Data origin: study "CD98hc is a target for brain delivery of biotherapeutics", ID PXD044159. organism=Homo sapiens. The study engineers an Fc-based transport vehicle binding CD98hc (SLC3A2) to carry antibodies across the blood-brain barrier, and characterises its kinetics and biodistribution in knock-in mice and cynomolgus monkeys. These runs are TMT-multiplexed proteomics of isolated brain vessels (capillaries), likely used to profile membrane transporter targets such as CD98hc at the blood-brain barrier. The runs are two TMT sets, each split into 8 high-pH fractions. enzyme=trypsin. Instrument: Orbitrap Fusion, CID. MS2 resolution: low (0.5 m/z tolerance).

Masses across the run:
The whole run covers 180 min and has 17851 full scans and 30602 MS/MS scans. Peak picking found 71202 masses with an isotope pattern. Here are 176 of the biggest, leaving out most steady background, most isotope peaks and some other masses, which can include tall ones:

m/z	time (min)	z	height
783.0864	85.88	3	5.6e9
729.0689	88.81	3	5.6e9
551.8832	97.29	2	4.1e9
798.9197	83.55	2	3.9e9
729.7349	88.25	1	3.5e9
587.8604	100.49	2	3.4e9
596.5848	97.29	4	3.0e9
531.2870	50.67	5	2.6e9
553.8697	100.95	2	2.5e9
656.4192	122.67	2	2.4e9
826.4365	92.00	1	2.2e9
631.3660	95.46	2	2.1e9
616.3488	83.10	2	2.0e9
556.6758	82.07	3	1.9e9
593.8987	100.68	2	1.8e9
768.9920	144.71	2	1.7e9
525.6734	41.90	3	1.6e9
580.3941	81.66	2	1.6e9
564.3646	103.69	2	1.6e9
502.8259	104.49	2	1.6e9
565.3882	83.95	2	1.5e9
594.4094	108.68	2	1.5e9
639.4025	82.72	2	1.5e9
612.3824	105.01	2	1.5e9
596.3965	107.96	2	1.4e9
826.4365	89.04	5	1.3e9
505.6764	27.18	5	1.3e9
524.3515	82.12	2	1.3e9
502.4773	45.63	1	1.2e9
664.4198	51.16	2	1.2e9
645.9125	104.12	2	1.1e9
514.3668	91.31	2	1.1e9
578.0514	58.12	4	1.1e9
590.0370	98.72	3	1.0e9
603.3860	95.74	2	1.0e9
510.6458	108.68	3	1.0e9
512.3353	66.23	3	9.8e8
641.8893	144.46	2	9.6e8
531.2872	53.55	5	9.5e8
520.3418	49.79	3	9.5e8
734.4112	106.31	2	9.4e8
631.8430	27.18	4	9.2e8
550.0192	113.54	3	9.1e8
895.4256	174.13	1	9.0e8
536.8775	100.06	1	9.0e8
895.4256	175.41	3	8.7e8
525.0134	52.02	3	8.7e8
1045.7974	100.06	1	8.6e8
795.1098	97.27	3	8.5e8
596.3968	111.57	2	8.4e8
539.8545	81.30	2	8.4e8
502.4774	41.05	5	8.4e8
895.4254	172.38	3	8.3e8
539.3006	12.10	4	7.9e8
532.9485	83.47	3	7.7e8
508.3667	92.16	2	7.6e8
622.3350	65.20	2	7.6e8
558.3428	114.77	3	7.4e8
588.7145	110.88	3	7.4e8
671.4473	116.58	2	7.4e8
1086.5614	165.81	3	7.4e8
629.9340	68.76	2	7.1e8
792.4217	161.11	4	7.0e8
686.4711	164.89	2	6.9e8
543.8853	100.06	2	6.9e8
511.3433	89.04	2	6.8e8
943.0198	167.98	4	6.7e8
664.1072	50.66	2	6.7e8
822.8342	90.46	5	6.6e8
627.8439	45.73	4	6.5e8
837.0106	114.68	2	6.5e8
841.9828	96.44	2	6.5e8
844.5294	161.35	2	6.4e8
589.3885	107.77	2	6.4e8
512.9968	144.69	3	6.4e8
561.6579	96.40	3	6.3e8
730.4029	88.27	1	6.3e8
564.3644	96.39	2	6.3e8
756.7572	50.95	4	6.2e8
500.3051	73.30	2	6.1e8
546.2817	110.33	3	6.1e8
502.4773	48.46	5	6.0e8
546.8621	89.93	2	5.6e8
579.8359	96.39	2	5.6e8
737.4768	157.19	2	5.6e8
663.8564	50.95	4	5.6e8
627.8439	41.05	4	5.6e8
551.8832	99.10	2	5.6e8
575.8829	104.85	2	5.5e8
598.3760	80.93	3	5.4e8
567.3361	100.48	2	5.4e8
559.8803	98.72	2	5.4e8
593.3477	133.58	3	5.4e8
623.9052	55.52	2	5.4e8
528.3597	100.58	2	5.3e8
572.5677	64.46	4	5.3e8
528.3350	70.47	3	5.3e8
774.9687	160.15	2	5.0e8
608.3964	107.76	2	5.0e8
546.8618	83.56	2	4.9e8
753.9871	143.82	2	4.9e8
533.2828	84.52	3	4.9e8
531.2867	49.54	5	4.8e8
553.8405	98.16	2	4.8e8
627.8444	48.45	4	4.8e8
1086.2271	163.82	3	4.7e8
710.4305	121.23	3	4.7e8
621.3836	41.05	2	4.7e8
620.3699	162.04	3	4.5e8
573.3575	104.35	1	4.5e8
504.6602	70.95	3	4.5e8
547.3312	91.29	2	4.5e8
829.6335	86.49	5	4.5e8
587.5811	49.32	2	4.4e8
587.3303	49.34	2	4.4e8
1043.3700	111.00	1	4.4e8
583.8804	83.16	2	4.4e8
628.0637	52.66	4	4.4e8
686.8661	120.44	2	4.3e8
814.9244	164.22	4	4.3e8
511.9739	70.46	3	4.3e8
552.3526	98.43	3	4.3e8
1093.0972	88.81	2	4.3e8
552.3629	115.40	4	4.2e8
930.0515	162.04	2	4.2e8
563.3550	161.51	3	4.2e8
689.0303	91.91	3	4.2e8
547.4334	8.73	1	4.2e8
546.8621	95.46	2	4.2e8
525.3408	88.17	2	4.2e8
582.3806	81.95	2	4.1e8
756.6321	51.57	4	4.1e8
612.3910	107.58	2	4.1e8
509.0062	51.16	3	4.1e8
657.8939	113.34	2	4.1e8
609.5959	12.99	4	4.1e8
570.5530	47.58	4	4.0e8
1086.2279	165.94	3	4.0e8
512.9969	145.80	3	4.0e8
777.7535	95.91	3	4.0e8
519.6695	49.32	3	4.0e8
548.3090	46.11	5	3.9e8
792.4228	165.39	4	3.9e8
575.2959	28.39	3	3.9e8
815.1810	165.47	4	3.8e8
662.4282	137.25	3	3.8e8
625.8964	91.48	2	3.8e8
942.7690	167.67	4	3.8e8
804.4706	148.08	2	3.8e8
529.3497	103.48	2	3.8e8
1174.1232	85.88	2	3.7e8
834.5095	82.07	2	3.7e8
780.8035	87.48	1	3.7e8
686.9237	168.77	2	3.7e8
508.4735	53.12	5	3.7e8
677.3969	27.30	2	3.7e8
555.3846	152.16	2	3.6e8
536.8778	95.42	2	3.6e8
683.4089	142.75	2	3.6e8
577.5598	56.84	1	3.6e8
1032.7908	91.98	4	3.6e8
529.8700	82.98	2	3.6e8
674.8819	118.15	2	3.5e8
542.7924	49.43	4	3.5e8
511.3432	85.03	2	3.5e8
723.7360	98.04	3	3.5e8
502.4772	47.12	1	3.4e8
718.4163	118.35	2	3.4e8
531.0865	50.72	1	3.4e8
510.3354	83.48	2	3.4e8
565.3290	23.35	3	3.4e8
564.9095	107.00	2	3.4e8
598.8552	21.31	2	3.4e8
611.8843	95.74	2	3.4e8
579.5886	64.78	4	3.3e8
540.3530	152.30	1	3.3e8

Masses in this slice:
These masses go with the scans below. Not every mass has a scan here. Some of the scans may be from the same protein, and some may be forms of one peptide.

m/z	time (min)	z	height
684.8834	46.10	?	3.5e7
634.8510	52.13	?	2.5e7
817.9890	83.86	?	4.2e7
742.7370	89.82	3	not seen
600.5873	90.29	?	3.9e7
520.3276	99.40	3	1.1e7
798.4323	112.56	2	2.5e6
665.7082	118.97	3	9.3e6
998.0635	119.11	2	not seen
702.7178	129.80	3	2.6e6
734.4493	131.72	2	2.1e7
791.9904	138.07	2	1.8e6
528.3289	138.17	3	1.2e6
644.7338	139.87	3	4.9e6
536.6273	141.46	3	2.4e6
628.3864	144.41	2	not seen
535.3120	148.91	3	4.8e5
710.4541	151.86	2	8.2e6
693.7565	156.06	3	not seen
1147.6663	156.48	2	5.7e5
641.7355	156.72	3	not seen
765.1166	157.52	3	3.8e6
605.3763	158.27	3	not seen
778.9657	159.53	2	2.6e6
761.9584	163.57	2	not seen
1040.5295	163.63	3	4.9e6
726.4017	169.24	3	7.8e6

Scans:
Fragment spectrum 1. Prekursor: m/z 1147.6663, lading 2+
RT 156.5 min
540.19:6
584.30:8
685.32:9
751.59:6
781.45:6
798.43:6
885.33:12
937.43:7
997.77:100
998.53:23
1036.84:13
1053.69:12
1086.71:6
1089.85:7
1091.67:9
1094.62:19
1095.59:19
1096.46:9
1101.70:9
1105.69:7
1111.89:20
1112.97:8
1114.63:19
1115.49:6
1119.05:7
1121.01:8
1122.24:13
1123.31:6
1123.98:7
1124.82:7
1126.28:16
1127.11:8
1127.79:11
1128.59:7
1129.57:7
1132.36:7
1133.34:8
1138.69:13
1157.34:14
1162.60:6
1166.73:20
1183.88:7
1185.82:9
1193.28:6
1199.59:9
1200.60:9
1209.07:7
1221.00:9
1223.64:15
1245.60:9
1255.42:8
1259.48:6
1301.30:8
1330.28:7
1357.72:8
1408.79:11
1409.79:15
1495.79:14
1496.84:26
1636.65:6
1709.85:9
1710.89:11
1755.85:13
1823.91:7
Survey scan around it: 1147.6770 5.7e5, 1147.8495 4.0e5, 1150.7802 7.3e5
Labelled peaks:
ion	m/z
b3	584.30
b4	685.32
y4	751.59
b5-NH3	781.45
b5	798.43
b6	885.33
y6	937.43
b7-H2O	1053.69
y8	1095.59
y8 13C	1096.46
parent-H2O^2	1138.69
b8	1199.59
y9	1223.64
b10	1357.72
y10	1409.79
y11	1496.84
y13	1710.89
b14	1755.85
y14	1823.91
Top candidate: [TMT6plex]-QILTLSWQGTGQ[Deamidated]VIYK[TMT6plex] (confidence 85%); else [TMT6plex]-QILTLSWQ[Deamidated]GTGQVIYK[TMT6plex] (confidence 10%)
Positional isomers that this scan does not fully resolve.

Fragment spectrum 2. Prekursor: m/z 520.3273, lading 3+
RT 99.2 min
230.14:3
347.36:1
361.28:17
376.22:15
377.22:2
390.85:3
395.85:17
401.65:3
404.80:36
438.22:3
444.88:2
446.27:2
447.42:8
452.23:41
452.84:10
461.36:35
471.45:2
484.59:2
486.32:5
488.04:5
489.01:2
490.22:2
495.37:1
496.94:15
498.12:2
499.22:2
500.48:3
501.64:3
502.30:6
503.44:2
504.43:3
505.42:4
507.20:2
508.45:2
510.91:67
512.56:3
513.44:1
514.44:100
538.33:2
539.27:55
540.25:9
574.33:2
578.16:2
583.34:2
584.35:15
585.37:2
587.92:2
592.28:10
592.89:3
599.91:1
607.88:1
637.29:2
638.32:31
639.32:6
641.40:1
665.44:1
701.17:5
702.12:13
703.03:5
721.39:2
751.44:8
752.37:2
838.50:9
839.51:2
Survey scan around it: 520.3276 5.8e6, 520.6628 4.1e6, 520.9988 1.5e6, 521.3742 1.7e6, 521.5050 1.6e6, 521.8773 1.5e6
Labelled peaks:
ion	m/z
b5^2	361.28
y1	376.22
y1 13C	377.22
b6-H2O^2	395.85
b6^2	404.80
b7-H2O^2	452.23
b7^2	461.36
b8^2	510.91
parent-H2O^3	514.44
y2	539.27
y2 13C	540.25
b4	584.35
b4 13C	585.37
b9^2	592.28
y3	638.32
y3 13C	639.32
b5	721.39
y4	751.44
y4 13C	752.37
y5	838.50
y5 13C	839.51
Top candidate: [TMT6plex]-LGAIHSLVYK[TMT6plex] (confidence 99%)

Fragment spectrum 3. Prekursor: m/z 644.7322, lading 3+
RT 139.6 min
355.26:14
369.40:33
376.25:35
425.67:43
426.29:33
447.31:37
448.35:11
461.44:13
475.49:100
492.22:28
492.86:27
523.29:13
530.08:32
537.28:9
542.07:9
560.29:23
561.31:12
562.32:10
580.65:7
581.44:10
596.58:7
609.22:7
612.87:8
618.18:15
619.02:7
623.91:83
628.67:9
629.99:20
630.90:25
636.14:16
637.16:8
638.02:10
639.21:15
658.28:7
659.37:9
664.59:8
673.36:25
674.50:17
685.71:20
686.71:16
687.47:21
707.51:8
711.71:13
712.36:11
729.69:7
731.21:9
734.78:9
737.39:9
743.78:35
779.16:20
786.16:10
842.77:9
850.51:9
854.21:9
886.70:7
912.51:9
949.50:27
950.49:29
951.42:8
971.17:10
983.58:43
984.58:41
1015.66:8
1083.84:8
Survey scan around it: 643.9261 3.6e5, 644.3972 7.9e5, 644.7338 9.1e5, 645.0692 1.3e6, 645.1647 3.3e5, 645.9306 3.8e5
Labelled peaks:
ion	m/z
b4^2	369.40
y1	376.25
b5^2	425.67
y2	447.31
y2 13C	448.35
b6^2	475.49
y7^2	492.22
y8^2	542.07
y3	560.29
b8^2	580.65
y4	673.36
b4	737.39
b11^2	743.78
b12^2	779.16
b5	850.51
y6	886.70
b6	949.50
y7	983.58
Top candidate: [TMT6plex]-C[Carbamidomethyl]LPHIVPNVLLAK[TMT6plex] (confidence 99%)

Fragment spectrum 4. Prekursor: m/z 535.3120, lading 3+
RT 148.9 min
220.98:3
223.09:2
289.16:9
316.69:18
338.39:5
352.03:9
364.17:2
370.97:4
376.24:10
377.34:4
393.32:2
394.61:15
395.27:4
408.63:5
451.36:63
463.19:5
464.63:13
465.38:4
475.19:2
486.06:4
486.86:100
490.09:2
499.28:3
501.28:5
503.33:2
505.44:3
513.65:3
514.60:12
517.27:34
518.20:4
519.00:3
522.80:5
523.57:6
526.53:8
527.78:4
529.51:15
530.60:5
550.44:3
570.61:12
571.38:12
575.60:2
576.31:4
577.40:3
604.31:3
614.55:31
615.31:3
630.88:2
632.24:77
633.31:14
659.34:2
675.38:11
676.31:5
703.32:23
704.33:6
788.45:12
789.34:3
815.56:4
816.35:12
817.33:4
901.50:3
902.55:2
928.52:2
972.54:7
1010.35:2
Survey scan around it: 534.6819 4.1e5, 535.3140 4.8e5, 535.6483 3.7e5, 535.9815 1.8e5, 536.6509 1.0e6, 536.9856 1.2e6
Labelled peaks:
ion	m/z
y5^2	316.69
y6^2	352.03
y7^2	408.63
b6^2	451.36
y8^2	465.38
b7^2	486.86
b8-H2O^2	526.53
parent-H2O^3	529.51
a3	576.31
b3	604.31
y11^2	614.55
y5	632.24
y5 13C	633.31
b4	675.38
b4 13C	676.31
y6	703.32
y6 13C	704.33
b5	788.45
b5 13C	789.34
y7	816.35
y7 13C	817.33
b6	901.50
b6 13C	902.55
b7	972.54
Top candidate: [TMT6plex]-FVQALLAPC[Carbamidomethyl]SLR (confidence 99%)

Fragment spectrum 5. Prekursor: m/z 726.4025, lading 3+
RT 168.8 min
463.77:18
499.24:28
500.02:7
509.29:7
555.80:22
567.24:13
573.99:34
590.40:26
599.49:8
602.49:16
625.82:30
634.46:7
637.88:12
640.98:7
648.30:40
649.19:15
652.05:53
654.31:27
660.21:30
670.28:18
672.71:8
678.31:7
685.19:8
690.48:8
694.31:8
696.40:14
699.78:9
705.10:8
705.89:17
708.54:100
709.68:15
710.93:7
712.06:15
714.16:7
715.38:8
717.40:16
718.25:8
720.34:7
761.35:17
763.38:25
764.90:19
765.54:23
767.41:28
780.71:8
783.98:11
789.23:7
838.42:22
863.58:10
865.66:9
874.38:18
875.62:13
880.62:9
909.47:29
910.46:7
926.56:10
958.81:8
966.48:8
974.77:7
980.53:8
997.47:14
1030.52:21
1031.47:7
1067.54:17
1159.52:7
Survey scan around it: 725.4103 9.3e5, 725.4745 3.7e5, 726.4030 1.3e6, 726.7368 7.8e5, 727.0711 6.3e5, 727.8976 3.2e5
Labelled peaks:
ion	m/z
y5	567.24
b9^2	599.49
y6	654.31
b11^2	670.28
b12^2	705.89
b5	763.38
y7	767.41
y8	838.42
b15^2	874.38
y9	909.47
y9 13C	910.46
b6	926.56
b17^2	966.48
y10	980.53
b7	997.47
y11	1067.54
Top candidate: [TMT6plex]-ESAFVYALSAAAISHAIAR (confidence 99%)

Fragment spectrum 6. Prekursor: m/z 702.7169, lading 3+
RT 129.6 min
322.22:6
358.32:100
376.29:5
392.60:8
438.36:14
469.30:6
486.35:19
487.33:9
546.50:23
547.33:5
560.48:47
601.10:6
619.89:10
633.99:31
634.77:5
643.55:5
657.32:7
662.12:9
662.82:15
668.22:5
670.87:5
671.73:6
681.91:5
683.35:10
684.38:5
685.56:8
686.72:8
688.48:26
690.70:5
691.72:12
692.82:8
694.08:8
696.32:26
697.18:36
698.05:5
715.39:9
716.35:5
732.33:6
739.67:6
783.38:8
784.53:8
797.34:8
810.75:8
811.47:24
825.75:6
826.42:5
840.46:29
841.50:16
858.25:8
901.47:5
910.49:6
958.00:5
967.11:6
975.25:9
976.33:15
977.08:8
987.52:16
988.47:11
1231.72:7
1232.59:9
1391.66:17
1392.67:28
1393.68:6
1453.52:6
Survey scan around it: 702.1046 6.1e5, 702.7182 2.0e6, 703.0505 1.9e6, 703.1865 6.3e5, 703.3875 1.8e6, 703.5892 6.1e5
Labelled peaks:
ion	m/z
b4^2	358.32
b5^2	438.36
y4	486.35
b7^2	560.48
b8^2	633.99
b9^2	662.82
y6 or y12^2	696.32
b4	715.39
b4 13C	716.35
y7	783.38
y8	840.46
y8 13C	841.50
y9	987.52
y9 13C	988.47
y11	1231.72
y12	1391.66
b10-H2O	1392.67
Top candidate: [TMT6plex]-TRLDC[Carbamidomethyl]PFFGSPIPTLR (confidence 99%)

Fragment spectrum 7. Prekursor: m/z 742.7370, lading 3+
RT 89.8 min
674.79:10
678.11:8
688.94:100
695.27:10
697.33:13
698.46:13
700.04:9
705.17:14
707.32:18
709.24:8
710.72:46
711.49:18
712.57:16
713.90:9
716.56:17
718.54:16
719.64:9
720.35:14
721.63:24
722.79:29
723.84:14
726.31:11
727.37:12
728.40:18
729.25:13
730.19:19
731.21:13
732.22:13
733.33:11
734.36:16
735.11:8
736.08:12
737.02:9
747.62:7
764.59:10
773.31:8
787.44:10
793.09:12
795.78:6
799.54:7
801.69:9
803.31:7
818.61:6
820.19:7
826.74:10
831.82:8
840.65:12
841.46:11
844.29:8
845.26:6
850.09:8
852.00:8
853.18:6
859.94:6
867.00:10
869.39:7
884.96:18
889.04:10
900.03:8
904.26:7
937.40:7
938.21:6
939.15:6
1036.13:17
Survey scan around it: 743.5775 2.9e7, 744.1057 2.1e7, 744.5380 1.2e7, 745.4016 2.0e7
Labelled peaks: no assignments
Top candidate: none found

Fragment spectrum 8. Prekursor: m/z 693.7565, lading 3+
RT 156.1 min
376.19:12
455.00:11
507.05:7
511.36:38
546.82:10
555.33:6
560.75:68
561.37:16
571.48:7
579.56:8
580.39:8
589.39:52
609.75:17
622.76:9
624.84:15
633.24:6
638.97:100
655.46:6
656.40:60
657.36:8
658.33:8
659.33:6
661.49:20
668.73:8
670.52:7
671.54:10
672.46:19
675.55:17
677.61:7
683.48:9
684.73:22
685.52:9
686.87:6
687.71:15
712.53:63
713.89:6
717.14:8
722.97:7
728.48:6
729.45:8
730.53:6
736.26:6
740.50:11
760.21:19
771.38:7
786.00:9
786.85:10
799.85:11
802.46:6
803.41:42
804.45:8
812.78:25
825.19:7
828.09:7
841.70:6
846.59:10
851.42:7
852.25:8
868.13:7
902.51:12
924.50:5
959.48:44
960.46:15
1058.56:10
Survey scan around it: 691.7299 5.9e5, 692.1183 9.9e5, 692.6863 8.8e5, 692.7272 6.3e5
Labelled peaks:
ion	m/z
b6^2	455.00
b7^2	511.36
b8^2	560.75
b9^2	589.39
b10^2	638.97
y6	656.40
y6 13C	657.36
parent-H2O^3	687.71
b11^2	712.53
b13-H2O^2	802.46
y7	803.41
y7 13C	804.45
b14^2	868.13
y8	902.51
b15^2	924.50
y9	959.48
y9 13C	960.46
y10	1058.56
Top candidate: [TMT6plex]-HITVVELVGVFPTLIGR (confidence 99%)

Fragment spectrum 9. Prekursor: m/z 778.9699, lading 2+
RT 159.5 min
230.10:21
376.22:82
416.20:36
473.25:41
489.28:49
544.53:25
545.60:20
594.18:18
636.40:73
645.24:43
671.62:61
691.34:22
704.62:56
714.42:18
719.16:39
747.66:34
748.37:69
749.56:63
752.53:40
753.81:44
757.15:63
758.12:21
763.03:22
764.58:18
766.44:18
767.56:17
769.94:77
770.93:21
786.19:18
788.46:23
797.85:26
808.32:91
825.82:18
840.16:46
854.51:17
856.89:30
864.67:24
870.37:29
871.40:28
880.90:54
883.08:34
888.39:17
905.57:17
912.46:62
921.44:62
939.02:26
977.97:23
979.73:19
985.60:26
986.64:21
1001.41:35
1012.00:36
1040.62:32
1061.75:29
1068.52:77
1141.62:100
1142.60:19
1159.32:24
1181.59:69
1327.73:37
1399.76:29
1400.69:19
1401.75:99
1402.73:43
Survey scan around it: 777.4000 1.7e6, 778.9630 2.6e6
Labelled peaks:
ion	m/z
y1	376.22
b1	416.20
y2 or a2	489.28
y3	636.40
b3	645.24
parent-H2O^2	769.94
b4	808.32
y5	912.46
b5	921.44
y6	1040.62
b6	1068.52
y7	1141.62
y7 13C	1142.60
b7	1181.59
Top candidate: [TMT6plex]-WTQYLFIK[TMT6plex] (confidence 99%)

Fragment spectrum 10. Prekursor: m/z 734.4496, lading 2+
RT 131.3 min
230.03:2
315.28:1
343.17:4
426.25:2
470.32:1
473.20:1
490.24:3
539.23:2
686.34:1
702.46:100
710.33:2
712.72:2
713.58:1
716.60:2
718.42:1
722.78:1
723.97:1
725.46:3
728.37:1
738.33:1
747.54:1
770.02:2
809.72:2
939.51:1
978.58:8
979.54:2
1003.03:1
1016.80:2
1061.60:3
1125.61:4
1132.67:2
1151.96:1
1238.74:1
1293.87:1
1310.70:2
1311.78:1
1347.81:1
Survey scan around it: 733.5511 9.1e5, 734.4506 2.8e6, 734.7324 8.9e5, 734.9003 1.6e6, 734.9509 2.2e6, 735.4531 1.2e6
Labelled peaks:
ion	m/z
b1	343.17
b2	490.24
parent-H2O^2	725.46
b7	939.51
y9	978.58
y9 13C	979.54
y10	1125.61
Top candidate: [TMT6plex]-IM[Oxidation]PPALALQLR (confidence 90%)

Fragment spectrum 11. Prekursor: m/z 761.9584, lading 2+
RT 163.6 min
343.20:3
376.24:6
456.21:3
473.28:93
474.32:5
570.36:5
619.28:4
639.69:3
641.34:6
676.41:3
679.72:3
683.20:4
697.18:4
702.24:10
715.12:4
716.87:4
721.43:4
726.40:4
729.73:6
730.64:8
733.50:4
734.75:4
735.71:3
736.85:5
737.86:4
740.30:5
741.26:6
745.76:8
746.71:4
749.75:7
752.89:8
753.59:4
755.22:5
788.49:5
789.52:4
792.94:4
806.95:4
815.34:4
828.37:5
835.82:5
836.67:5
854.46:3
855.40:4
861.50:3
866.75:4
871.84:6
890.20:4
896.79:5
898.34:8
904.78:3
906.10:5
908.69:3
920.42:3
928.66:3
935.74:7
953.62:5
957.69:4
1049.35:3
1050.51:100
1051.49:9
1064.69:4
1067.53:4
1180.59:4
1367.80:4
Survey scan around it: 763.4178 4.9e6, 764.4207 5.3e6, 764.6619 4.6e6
Labelled peaks:
ion	m/z
b1	343.20
y1	376.24
y2	473.28
y2 13C	474.32
b4	641.34
parent-H2O^2	752.89
b5	788.49
b7	1050.51
b7 13C	1051.49
y7	1067.53
y8	1180.59
Top candidate: [TMT6plex]-LLNAFFDPK[TMT6plex] (confidence 99%)

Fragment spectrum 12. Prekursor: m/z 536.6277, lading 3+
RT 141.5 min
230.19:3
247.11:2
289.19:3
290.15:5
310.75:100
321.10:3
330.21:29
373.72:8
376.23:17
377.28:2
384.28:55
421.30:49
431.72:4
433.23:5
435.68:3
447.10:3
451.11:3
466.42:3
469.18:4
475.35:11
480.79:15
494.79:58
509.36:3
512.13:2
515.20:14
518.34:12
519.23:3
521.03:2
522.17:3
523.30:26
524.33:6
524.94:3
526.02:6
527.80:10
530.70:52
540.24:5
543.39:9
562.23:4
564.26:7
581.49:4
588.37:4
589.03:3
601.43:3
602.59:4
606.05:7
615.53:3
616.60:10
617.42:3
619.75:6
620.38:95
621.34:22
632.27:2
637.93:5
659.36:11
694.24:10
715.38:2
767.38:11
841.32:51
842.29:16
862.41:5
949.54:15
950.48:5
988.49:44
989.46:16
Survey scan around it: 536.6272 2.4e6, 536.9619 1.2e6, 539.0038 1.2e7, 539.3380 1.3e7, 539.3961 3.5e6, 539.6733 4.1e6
Labelled peaks:
ion	m/z
y3^2	310.75
y1	376.23
y1 13C	377.28
y4^2	384.28
b5^2	421.30
b6^2	494.79
y2	523.30
y2 13C	524.33
parent-H2O^3	530.70
b2	540.24
b7^2	543.39
b8^2	616.60
y3	620.38
y3 13C	621.34
b4	694.24
y4	767.38
b5	841.32
b5 13C	842.29
b6	988.49
b6 13C	989.46
Top candidate: [TMT6plex]-YFPGM[Oxidation]FPFK[TMT6plex] (confidence 99%)

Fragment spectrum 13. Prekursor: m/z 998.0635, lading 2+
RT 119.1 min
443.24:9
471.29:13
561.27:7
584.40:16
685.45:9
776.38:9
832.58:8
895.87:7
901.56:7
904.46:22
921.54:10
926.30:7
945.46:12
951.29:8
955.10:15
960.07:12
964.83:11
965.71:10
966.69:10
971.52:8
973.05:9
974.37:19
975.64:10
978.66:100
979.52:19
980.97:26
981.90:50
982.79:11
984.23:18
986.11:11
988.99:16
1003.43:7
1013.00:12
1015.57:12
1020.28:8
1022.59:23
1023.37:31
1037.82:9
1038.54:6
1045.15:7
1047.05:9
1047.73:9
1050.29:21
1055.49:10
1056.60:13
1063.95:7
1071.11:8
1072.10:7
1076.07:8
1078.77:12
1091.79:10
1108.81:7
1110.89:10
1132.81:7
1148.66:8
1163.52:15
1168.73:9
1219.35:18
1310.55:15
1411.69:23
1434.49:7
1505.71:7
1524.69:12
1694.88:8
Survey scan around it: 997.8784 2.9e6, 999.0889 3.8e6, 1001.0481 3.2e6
Labelled peaks:
ion	m/z
a3	443.24
b3	471.29
y3	561.27
b4	584.40
b5	685.45
y5	776.38
b6	832.58
y7	904.46
parent-H2O^2	988.99
y8	1003.43
b9	1148.66
y9	1163.52
y10	1310.55
y11	1411.69
b13	1505.71
y12	1524.69
y14	1694.88
Top candidate: [TMT6plex]-AGILTFC[Carbamidomethyl]VGASQANK[TMT6plex] (confidence 99%)

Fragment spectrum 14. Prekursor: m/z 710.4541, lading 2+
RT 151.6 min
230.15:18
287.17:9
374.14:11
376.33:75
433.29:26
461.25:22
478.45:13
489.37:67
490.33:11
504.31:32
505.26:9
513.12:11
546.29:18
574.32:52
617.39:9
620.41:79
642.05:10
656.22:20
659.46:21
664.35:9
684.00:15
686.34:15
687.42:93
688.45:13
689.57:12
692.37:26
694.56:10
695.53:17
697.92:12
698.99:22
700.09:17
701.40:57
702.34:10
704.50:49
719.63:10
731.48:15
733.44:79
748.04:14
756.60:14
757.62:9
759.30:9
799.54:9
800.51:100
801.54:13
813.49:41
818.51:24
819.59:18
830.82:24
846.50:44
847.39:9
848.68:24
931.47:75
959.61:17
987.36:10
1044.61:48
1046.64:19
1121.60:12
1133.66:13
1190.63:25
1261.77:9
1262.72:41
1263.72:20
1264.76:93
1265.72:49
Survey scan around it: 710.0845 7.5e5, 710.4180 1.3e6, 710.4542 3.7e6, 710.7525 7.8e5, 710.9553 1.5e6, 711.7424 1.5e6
Labelled peaks:
ion	m/z
b1	287.17
b2	374.14
y1	376.33
a3	433.29
b3	461.25
y2	489.37
y2 13C	490.33
a4	546.29
b4	574.32
y3	620.41
a5	659.46
b5	687.42
b5 13C	688.45
parent-H2O^2	701.40
y4	733.44
b6	800.51
b6 13C	801.54
y5	846.50
y5 13C	847.39
b7	931.47
y6	959.61
b8	1044.61
y7	1046.64
y8	1133.66
Top candidate: [TMT6plex]-GSSLLLMLK[TMT6plex] (confidence 99%)

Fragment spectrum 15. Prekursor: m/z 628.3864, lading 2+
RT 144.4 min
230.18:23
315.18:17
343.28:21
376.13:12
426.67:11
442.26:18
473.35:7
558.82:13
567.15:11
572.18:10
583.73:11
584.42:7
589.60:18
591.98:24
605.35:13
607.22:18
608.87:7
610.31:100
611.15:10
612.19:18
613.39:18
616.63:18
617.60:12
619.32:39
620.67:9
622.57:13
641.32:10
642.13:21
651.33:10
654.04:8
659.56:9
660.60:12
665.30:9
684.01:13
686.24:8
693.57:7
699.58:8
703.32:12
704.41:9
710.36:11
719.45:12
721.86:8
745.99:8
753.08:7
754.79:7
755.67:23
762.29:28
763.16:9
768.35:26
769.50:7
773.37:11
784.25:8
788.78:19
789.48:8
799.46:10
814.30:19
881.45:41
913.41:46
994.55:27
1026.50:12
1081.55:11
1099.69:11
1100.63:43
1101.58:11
Labelled peaks:
ion	m/z
a1	315.18
b1	343.28
b2	442.26
b3	605.35
parent-H2O^2	619.32
y5	651.33
b4	768.35
b4 13C	769.50
y6	814.30
b5	881.45
y7	913.41
b6	994.55
b7	1081.55
Top candidate: [TMT6plex]-IVYYILSR (confidence 99%)

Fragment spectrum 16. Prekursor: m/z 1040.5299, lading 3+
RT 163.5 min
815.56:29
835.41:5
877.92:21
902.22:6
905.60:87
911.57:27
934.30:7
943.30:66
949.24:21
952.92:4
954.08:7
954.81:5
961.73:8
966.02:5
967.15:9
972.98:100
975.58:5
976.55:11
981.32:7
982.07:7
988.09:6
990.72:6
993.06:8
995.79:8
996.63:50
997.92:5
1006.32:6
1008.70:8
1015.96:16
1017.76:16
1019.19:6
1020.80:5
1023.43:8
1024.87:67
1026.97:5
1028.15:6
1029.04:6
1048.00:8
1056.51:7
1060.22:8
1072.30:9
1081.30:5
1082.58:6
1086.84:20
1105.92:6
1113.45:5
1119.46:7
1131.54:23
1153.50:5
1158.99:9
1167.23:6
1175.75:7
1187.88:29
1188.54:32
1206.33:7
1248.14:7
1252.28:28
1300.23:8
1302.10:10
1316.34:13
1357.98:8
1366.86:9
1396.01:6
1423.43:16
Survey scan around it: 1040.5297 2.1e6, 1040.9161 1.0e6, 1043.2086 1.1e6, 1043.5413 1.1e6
Labelled peaks: no assignments
Top candidate: no confident match

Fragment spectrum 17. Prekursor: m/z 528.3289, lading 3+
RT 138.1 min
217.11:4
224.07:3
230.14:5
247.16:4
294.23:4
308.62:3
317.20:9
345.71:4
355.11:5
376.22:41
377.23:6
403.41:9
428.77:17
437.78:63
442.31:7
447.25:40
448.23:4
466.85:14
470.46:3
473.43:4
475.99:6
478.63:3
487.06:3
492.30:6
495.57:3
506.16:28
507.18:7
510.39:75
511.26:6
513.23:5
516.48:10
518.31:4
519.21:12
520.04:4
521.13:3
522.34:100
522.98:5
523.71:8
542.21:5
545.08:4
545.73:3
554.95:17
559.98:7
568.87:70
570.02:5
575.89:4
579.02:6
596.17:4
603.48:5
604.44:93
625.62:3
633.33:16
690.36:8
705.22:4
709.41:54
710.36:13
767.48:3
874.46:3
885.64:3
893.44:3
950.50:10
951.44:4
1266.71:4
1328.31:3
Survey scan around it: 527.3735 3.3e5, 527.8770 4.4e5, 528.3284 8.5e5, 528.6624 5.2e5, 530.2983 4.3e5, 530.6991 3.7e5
Labelled peaks:
ion	m/z
y2^2	224.07
y3^2	317.20
y1	376.22
y1 13C	377.23
y6-H2O^2	428.77
y6^2	437.78
b2	442.31
y2	447.25
y2 13C	448.23
b8-H2O^2	466.85
parent-H2O^3	522.34
b9^2	568.87
b10^2	604.44
y3	633.33
y4	690.36
b5	709.41
b5 13C	710.36
y6	874.46
b7	893.44
b8	950.50
b8 13C	951.44
Top candidate: [TMT6plex]-IVPGLPSGWAK[TMT6plex] (confidence 99%)

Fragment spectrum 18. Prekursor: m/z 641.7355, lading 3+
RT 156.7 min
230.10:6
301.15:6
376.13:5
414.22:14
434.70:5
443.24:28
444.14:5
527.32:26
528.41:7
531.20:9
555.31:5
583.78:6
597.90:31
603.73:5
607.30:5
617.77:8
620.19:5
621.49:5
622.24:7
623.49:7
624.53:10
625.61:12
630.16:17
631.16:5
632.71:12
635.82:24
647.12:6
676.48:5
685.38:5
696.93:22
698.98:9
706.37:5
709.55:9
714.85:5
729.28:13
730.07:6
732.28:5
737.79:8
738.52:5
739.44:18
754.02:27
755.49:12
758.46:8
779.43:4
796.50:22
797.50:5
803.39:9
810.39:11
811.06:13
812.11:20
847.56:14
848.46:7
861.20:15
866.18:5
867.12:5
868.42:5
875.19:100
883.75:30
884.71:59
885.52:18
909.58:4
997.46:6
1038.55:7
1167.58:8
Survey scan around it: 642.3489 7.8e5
Labelled peaks:
ion	m/z
b1	301.15
b2	414.22
y7^2	443.24
b3	527.32
b3 13C	528.41
y4	531.20
y9-H2O^2	555.31
y10-H2O^2	583.78
b9^2	597.90
y5	630.16
y5 13C	631.16
parent-H2O^3	635.82
b11^2	696.93
y12^2	698.98
y6	729.28
b5	739.44
b12^2	754.02
y13^2	755.49
b6	796.50
b6 13C	797.50
y14-NH3^2 or y14-H2O^2	803.39
b13^2	810.39
y14^2	812.11
y7-NH3	868.42
b14^2	875.19
b7	909.58
y8-NH3	997.46
b8	1038.55
y10-NH3	1167.58
Top candidate: [TMT6plex]-ALILVGLERVVNLER (confidence 99%)

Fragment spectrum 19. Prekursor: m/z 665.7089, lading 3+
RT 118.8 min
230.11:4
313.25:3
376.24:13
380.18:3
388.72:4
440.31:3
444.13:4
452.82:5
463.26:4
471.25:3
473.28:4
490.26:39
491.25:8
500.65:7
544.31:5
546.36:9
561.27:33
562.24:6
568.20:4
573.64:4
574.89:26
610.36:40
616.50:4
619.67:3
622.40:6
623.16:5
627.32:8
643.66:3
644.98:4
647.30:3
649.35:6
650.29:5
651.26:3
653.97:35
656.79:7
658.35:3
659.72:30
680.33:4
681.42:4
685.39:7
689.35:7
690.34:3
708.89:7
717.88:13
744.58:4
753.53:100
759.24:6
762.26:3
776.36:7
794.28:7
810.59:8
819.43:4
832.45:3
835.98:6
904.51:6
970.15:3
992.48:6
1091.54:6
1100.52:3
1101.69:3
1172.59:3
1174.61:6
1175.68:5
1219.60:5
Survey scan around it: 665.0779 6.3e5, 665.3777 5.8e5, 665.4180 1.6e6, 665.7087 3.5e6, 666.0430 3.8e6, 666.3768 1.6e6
Same neutral mass as scan 13, in a different charge state and at about the same time. Shared peaks include scan 13's b3, b5, b6, y3, y5 and y7.
Labelled peaks:
ion	m/z
y1	376.24
y5^2	388.72
y7^2	452.82
b3	471.25
y2-NH3	473.28
y2	490.26
y2 13C	491.25
y3-NH3	544.31
b8^2	546.36
y3	561.27
y3 13C	562.24
b9^2	574.89
b10^2	610.36
b11^2	653.97
parent-H2O^3	659.72
b5	685.39
y4	689.35
y4 13C	690.34
b12^2	717.88
b13^2	753.53
y5	776.36
y13^2	819.43
b6	832.45
y7	904.51
b7	992.48
b8	1091.54
b10	1219.60
Top candidate: [TMT6plex]-AGILTFC[Carbamidomethyl]VGASQANK[TMT6plex] (confidence 99%)

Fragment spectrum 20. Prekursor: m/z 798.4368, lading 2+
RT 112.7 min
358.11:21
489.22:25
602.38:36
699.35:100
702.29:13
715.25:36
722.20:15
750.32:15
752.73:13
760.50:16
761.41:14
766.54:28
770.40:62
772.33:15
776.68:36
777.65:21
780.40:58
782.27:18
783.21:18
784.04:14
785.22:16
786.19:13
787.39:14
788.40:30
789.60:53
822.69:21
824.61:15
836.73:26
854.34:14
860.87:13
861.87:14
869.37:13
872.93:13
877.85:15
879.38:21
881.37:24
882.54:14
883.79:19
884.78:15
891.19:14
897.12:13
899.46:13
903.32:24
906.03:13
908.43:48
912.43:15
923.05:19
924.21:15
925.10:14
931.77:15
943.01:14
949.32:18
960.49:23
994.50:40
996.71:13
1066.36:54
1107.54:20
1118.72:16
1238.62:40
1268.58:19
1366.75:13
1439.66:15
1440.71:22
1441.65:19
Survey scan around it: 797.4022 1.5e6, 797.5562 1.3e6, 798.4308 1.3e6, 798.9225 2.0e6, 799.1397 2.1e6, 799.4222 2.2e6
Labelled peaks:
ion	m/z
b1	358.11
b2	489.22
b3	602.38
b4	715.25
y7	780.40
a5	788.40
parent-H2O^2	789.60
y8	881.37
y8 13C	882.54
y9	994.50
y10	1107.54
y11	1238.62
Top candidate: [TMT6plex]-QMILTGC[Carbamidomethyl]VAFAR (confidence 90%)

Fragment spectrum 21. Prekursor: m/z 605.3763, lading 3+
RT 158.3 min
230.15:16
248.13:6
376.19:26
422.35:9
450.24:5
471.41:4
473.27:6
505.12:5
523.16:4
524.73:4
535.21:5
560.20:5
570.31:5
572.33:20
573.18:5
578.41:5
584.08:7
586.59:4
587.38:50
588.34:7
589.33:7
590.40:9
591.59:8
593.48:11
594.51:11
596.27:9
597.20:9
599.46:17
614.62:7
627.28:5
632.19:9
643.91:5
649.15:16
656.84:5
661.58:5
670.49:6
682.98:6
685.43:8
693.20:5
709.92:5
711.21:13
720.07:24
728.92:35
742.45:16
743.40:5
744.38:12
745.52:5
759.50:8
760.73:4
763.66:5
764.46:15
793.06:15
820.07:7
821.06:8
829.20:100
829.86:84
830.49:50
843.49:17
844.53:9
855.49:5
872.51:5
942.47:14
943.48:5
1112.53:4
Labelled peaks:
ion	m/z
y1	376.19
b5^2 or a2	422.35
b2	450.24
y3-NH3	572.33
y3-NH3 13C	573.18
b3	597.20
parent-H2O^3	599.46
y10^2	682.98
y4-NH3	685.43
b11^2	720.07
y5-NH3	742.45
y5-NH3 13C	743.40
b4	744.38
b4 13C	745.52
y5	759.50
y11^2	764.46
b5	843.49
b5 13C	844.53
y6-NH3	855.49
y6	872.51
b6	942.47
b6 13C	943.48
b8	1112.53
Top candidate: [TMT6plex]-GYFFVVLGIGRK[TMT6plex] (confidence 99%)

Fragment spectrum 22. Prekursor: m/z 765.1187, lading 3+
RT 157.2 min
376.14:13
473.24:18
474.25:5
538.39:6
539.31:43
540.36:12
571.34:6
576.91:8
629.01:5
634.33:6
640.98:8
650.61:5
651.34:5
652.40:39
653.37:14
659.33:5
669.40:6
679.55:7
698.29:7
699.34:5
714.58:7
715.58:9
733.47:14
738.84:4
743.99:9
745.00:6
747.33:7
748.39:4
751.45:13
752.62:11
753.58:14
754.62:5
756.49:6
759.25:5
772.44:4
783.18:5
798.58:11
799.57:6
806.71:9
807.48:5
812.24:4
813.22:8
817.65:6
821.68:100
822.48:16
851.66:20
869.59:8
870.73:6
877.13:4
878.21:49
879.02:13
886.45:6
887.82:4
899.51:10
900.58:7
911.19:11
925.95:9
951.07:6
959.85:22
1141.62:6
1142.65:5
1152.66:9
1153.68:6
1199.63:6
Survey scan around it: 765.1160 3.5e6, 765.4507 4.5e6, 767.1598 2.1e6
Compared with scan 1, the neutral mass is about 0.98 Da lighter. The peaks in common include that scan's b5, b8 and y4.
Labelled peaks:
ion	m/z
y1 or y4^2	376.14
y2	539.31
y2 13C	540.36
b9^2	629.01
y3	652.40
y3 13C	653.37
b10^2	679.55
y4-H2O	733.47
y4	751.45
b5	798.58
b5 13C	799.57
b13^2	821.68
b14^2	878.21
b15^2 or y15-H2O^2	959.85
b8	1199.63
Top candidate: [TMT6plex]-QILTLSWQGTGQVIYK[TMT6plex] (confidence 90%)

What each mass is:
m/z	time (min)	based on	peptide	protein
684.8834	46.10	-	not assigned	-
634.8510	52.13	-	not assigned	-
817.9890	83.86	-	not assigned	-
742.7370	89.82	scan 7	not assigned	-
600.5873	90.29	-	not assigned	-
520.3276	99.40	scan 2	[TMT6plex]-LGAIHSLVYK[TMT6plex]	OPHN1
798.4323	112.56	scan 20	[TMT6plex]-QMILTGC[Carbamidomethyl]VAFAR	RELCH
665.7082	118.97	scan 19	[TMT6plex]-AGILTFC[Carbamidomethyl]VGASQANK[TMT6plex]	COL6A3
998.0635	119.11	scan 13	[TMT6plex]-AGILTFC[Carbamidomethyl]VGASQANK[TMT6plex]	COL6A3
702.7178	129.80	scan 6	[TMT6plex]-TRLDC[Carbamidomethyl]PFFGSPIPTLR	NFASC
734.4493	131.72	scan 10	[TMT6plex]-IM[Oxidation]PPALALQLR	SRPX
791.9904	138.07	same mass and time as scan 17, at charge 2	[TMT6plex]-IVPGLPSGWAK[TMT6plex]	USP8
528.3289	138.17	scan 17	[TMT6plex]-IVPGLPSGWAK[TMT6plex]	USP8
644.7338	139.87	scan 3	[TMT6plex]-C[Carbamidomethyl]LPHIVPNVLLAK[TMT6plex]	RELCH
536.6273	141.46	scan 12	[TMT6plex]-YFPGM[Oxidation]FPFK[TMT6plex]	SCARB1
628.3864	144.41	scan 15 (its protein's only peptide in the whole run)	[TMT6plex]-IVYYILSR	ANO5 (rests on one peptide)
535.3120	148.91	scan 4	[TMT6plex]-FVQALLAPC[Carbamidomethyl]SLR	LMF2
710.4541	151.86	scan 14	[TMT6plex]-GSSLLLMLK[TMT6plex]	LNPEP
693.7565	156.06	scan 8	[TMT6plex]-HITVVELVGVFPTLIGR	SRPX
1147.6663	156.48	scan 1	[TMT6plex]-QILTLSWQGTGQ[Deamidated]VIYK[TMT6plex] (site uncertain)	OLFML1
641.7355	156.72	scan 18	[TMT6plex]-ALILVGLERVVNLER	COL6A3
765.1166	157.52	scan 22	[TMT6plex]-QILTLSWQGTGQVIYK[TMT6plex]	OLFML1
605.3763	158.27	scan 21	[TMT6plex]-GYFFVVLGIGRK[TMT6plex]	COL6A3
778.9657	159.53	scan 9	[TMT6plex]-WTQYLFIK[TMT6plex]	LARS2
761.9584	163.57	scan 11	[TMT6plex]-LLNAFFDPK[TMT6plex]	OPHN1
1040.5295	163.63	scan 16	not assigned	-
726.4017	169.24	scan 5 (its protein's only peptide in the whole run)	[TMT6plex]-ESAFVYALSAAAISHAIAR	WNT11 (rests on one peptide)

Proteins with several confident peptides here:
- Scans 2 and 11: 2 peptides of Oligophrenin-1 (OPHN1, O60890). These scans cover residues 420-428 and 482-491 of its 802 residues.
- Scans 3 and 20: 2 peptides of RAB11-binding protein RELCH (RELCH, Q9P260). These scans cover residues 526-538 and 579-590 of its 1216 residues.
- Scans 8 and 10: 2 peptides of Sushi repeat-containing protein SRPX (SRPX, P78539). These scans cover residues 373-389 and 394-404 of its 464 residues.
- Scans 13, 18, 19 and 21: 3 peptides of Collagen alpha-3(VI) chain (COL6A3, P12111). These scans cover residues 769-783, 1976-1990 and 2766-2777 of its 3177 residues.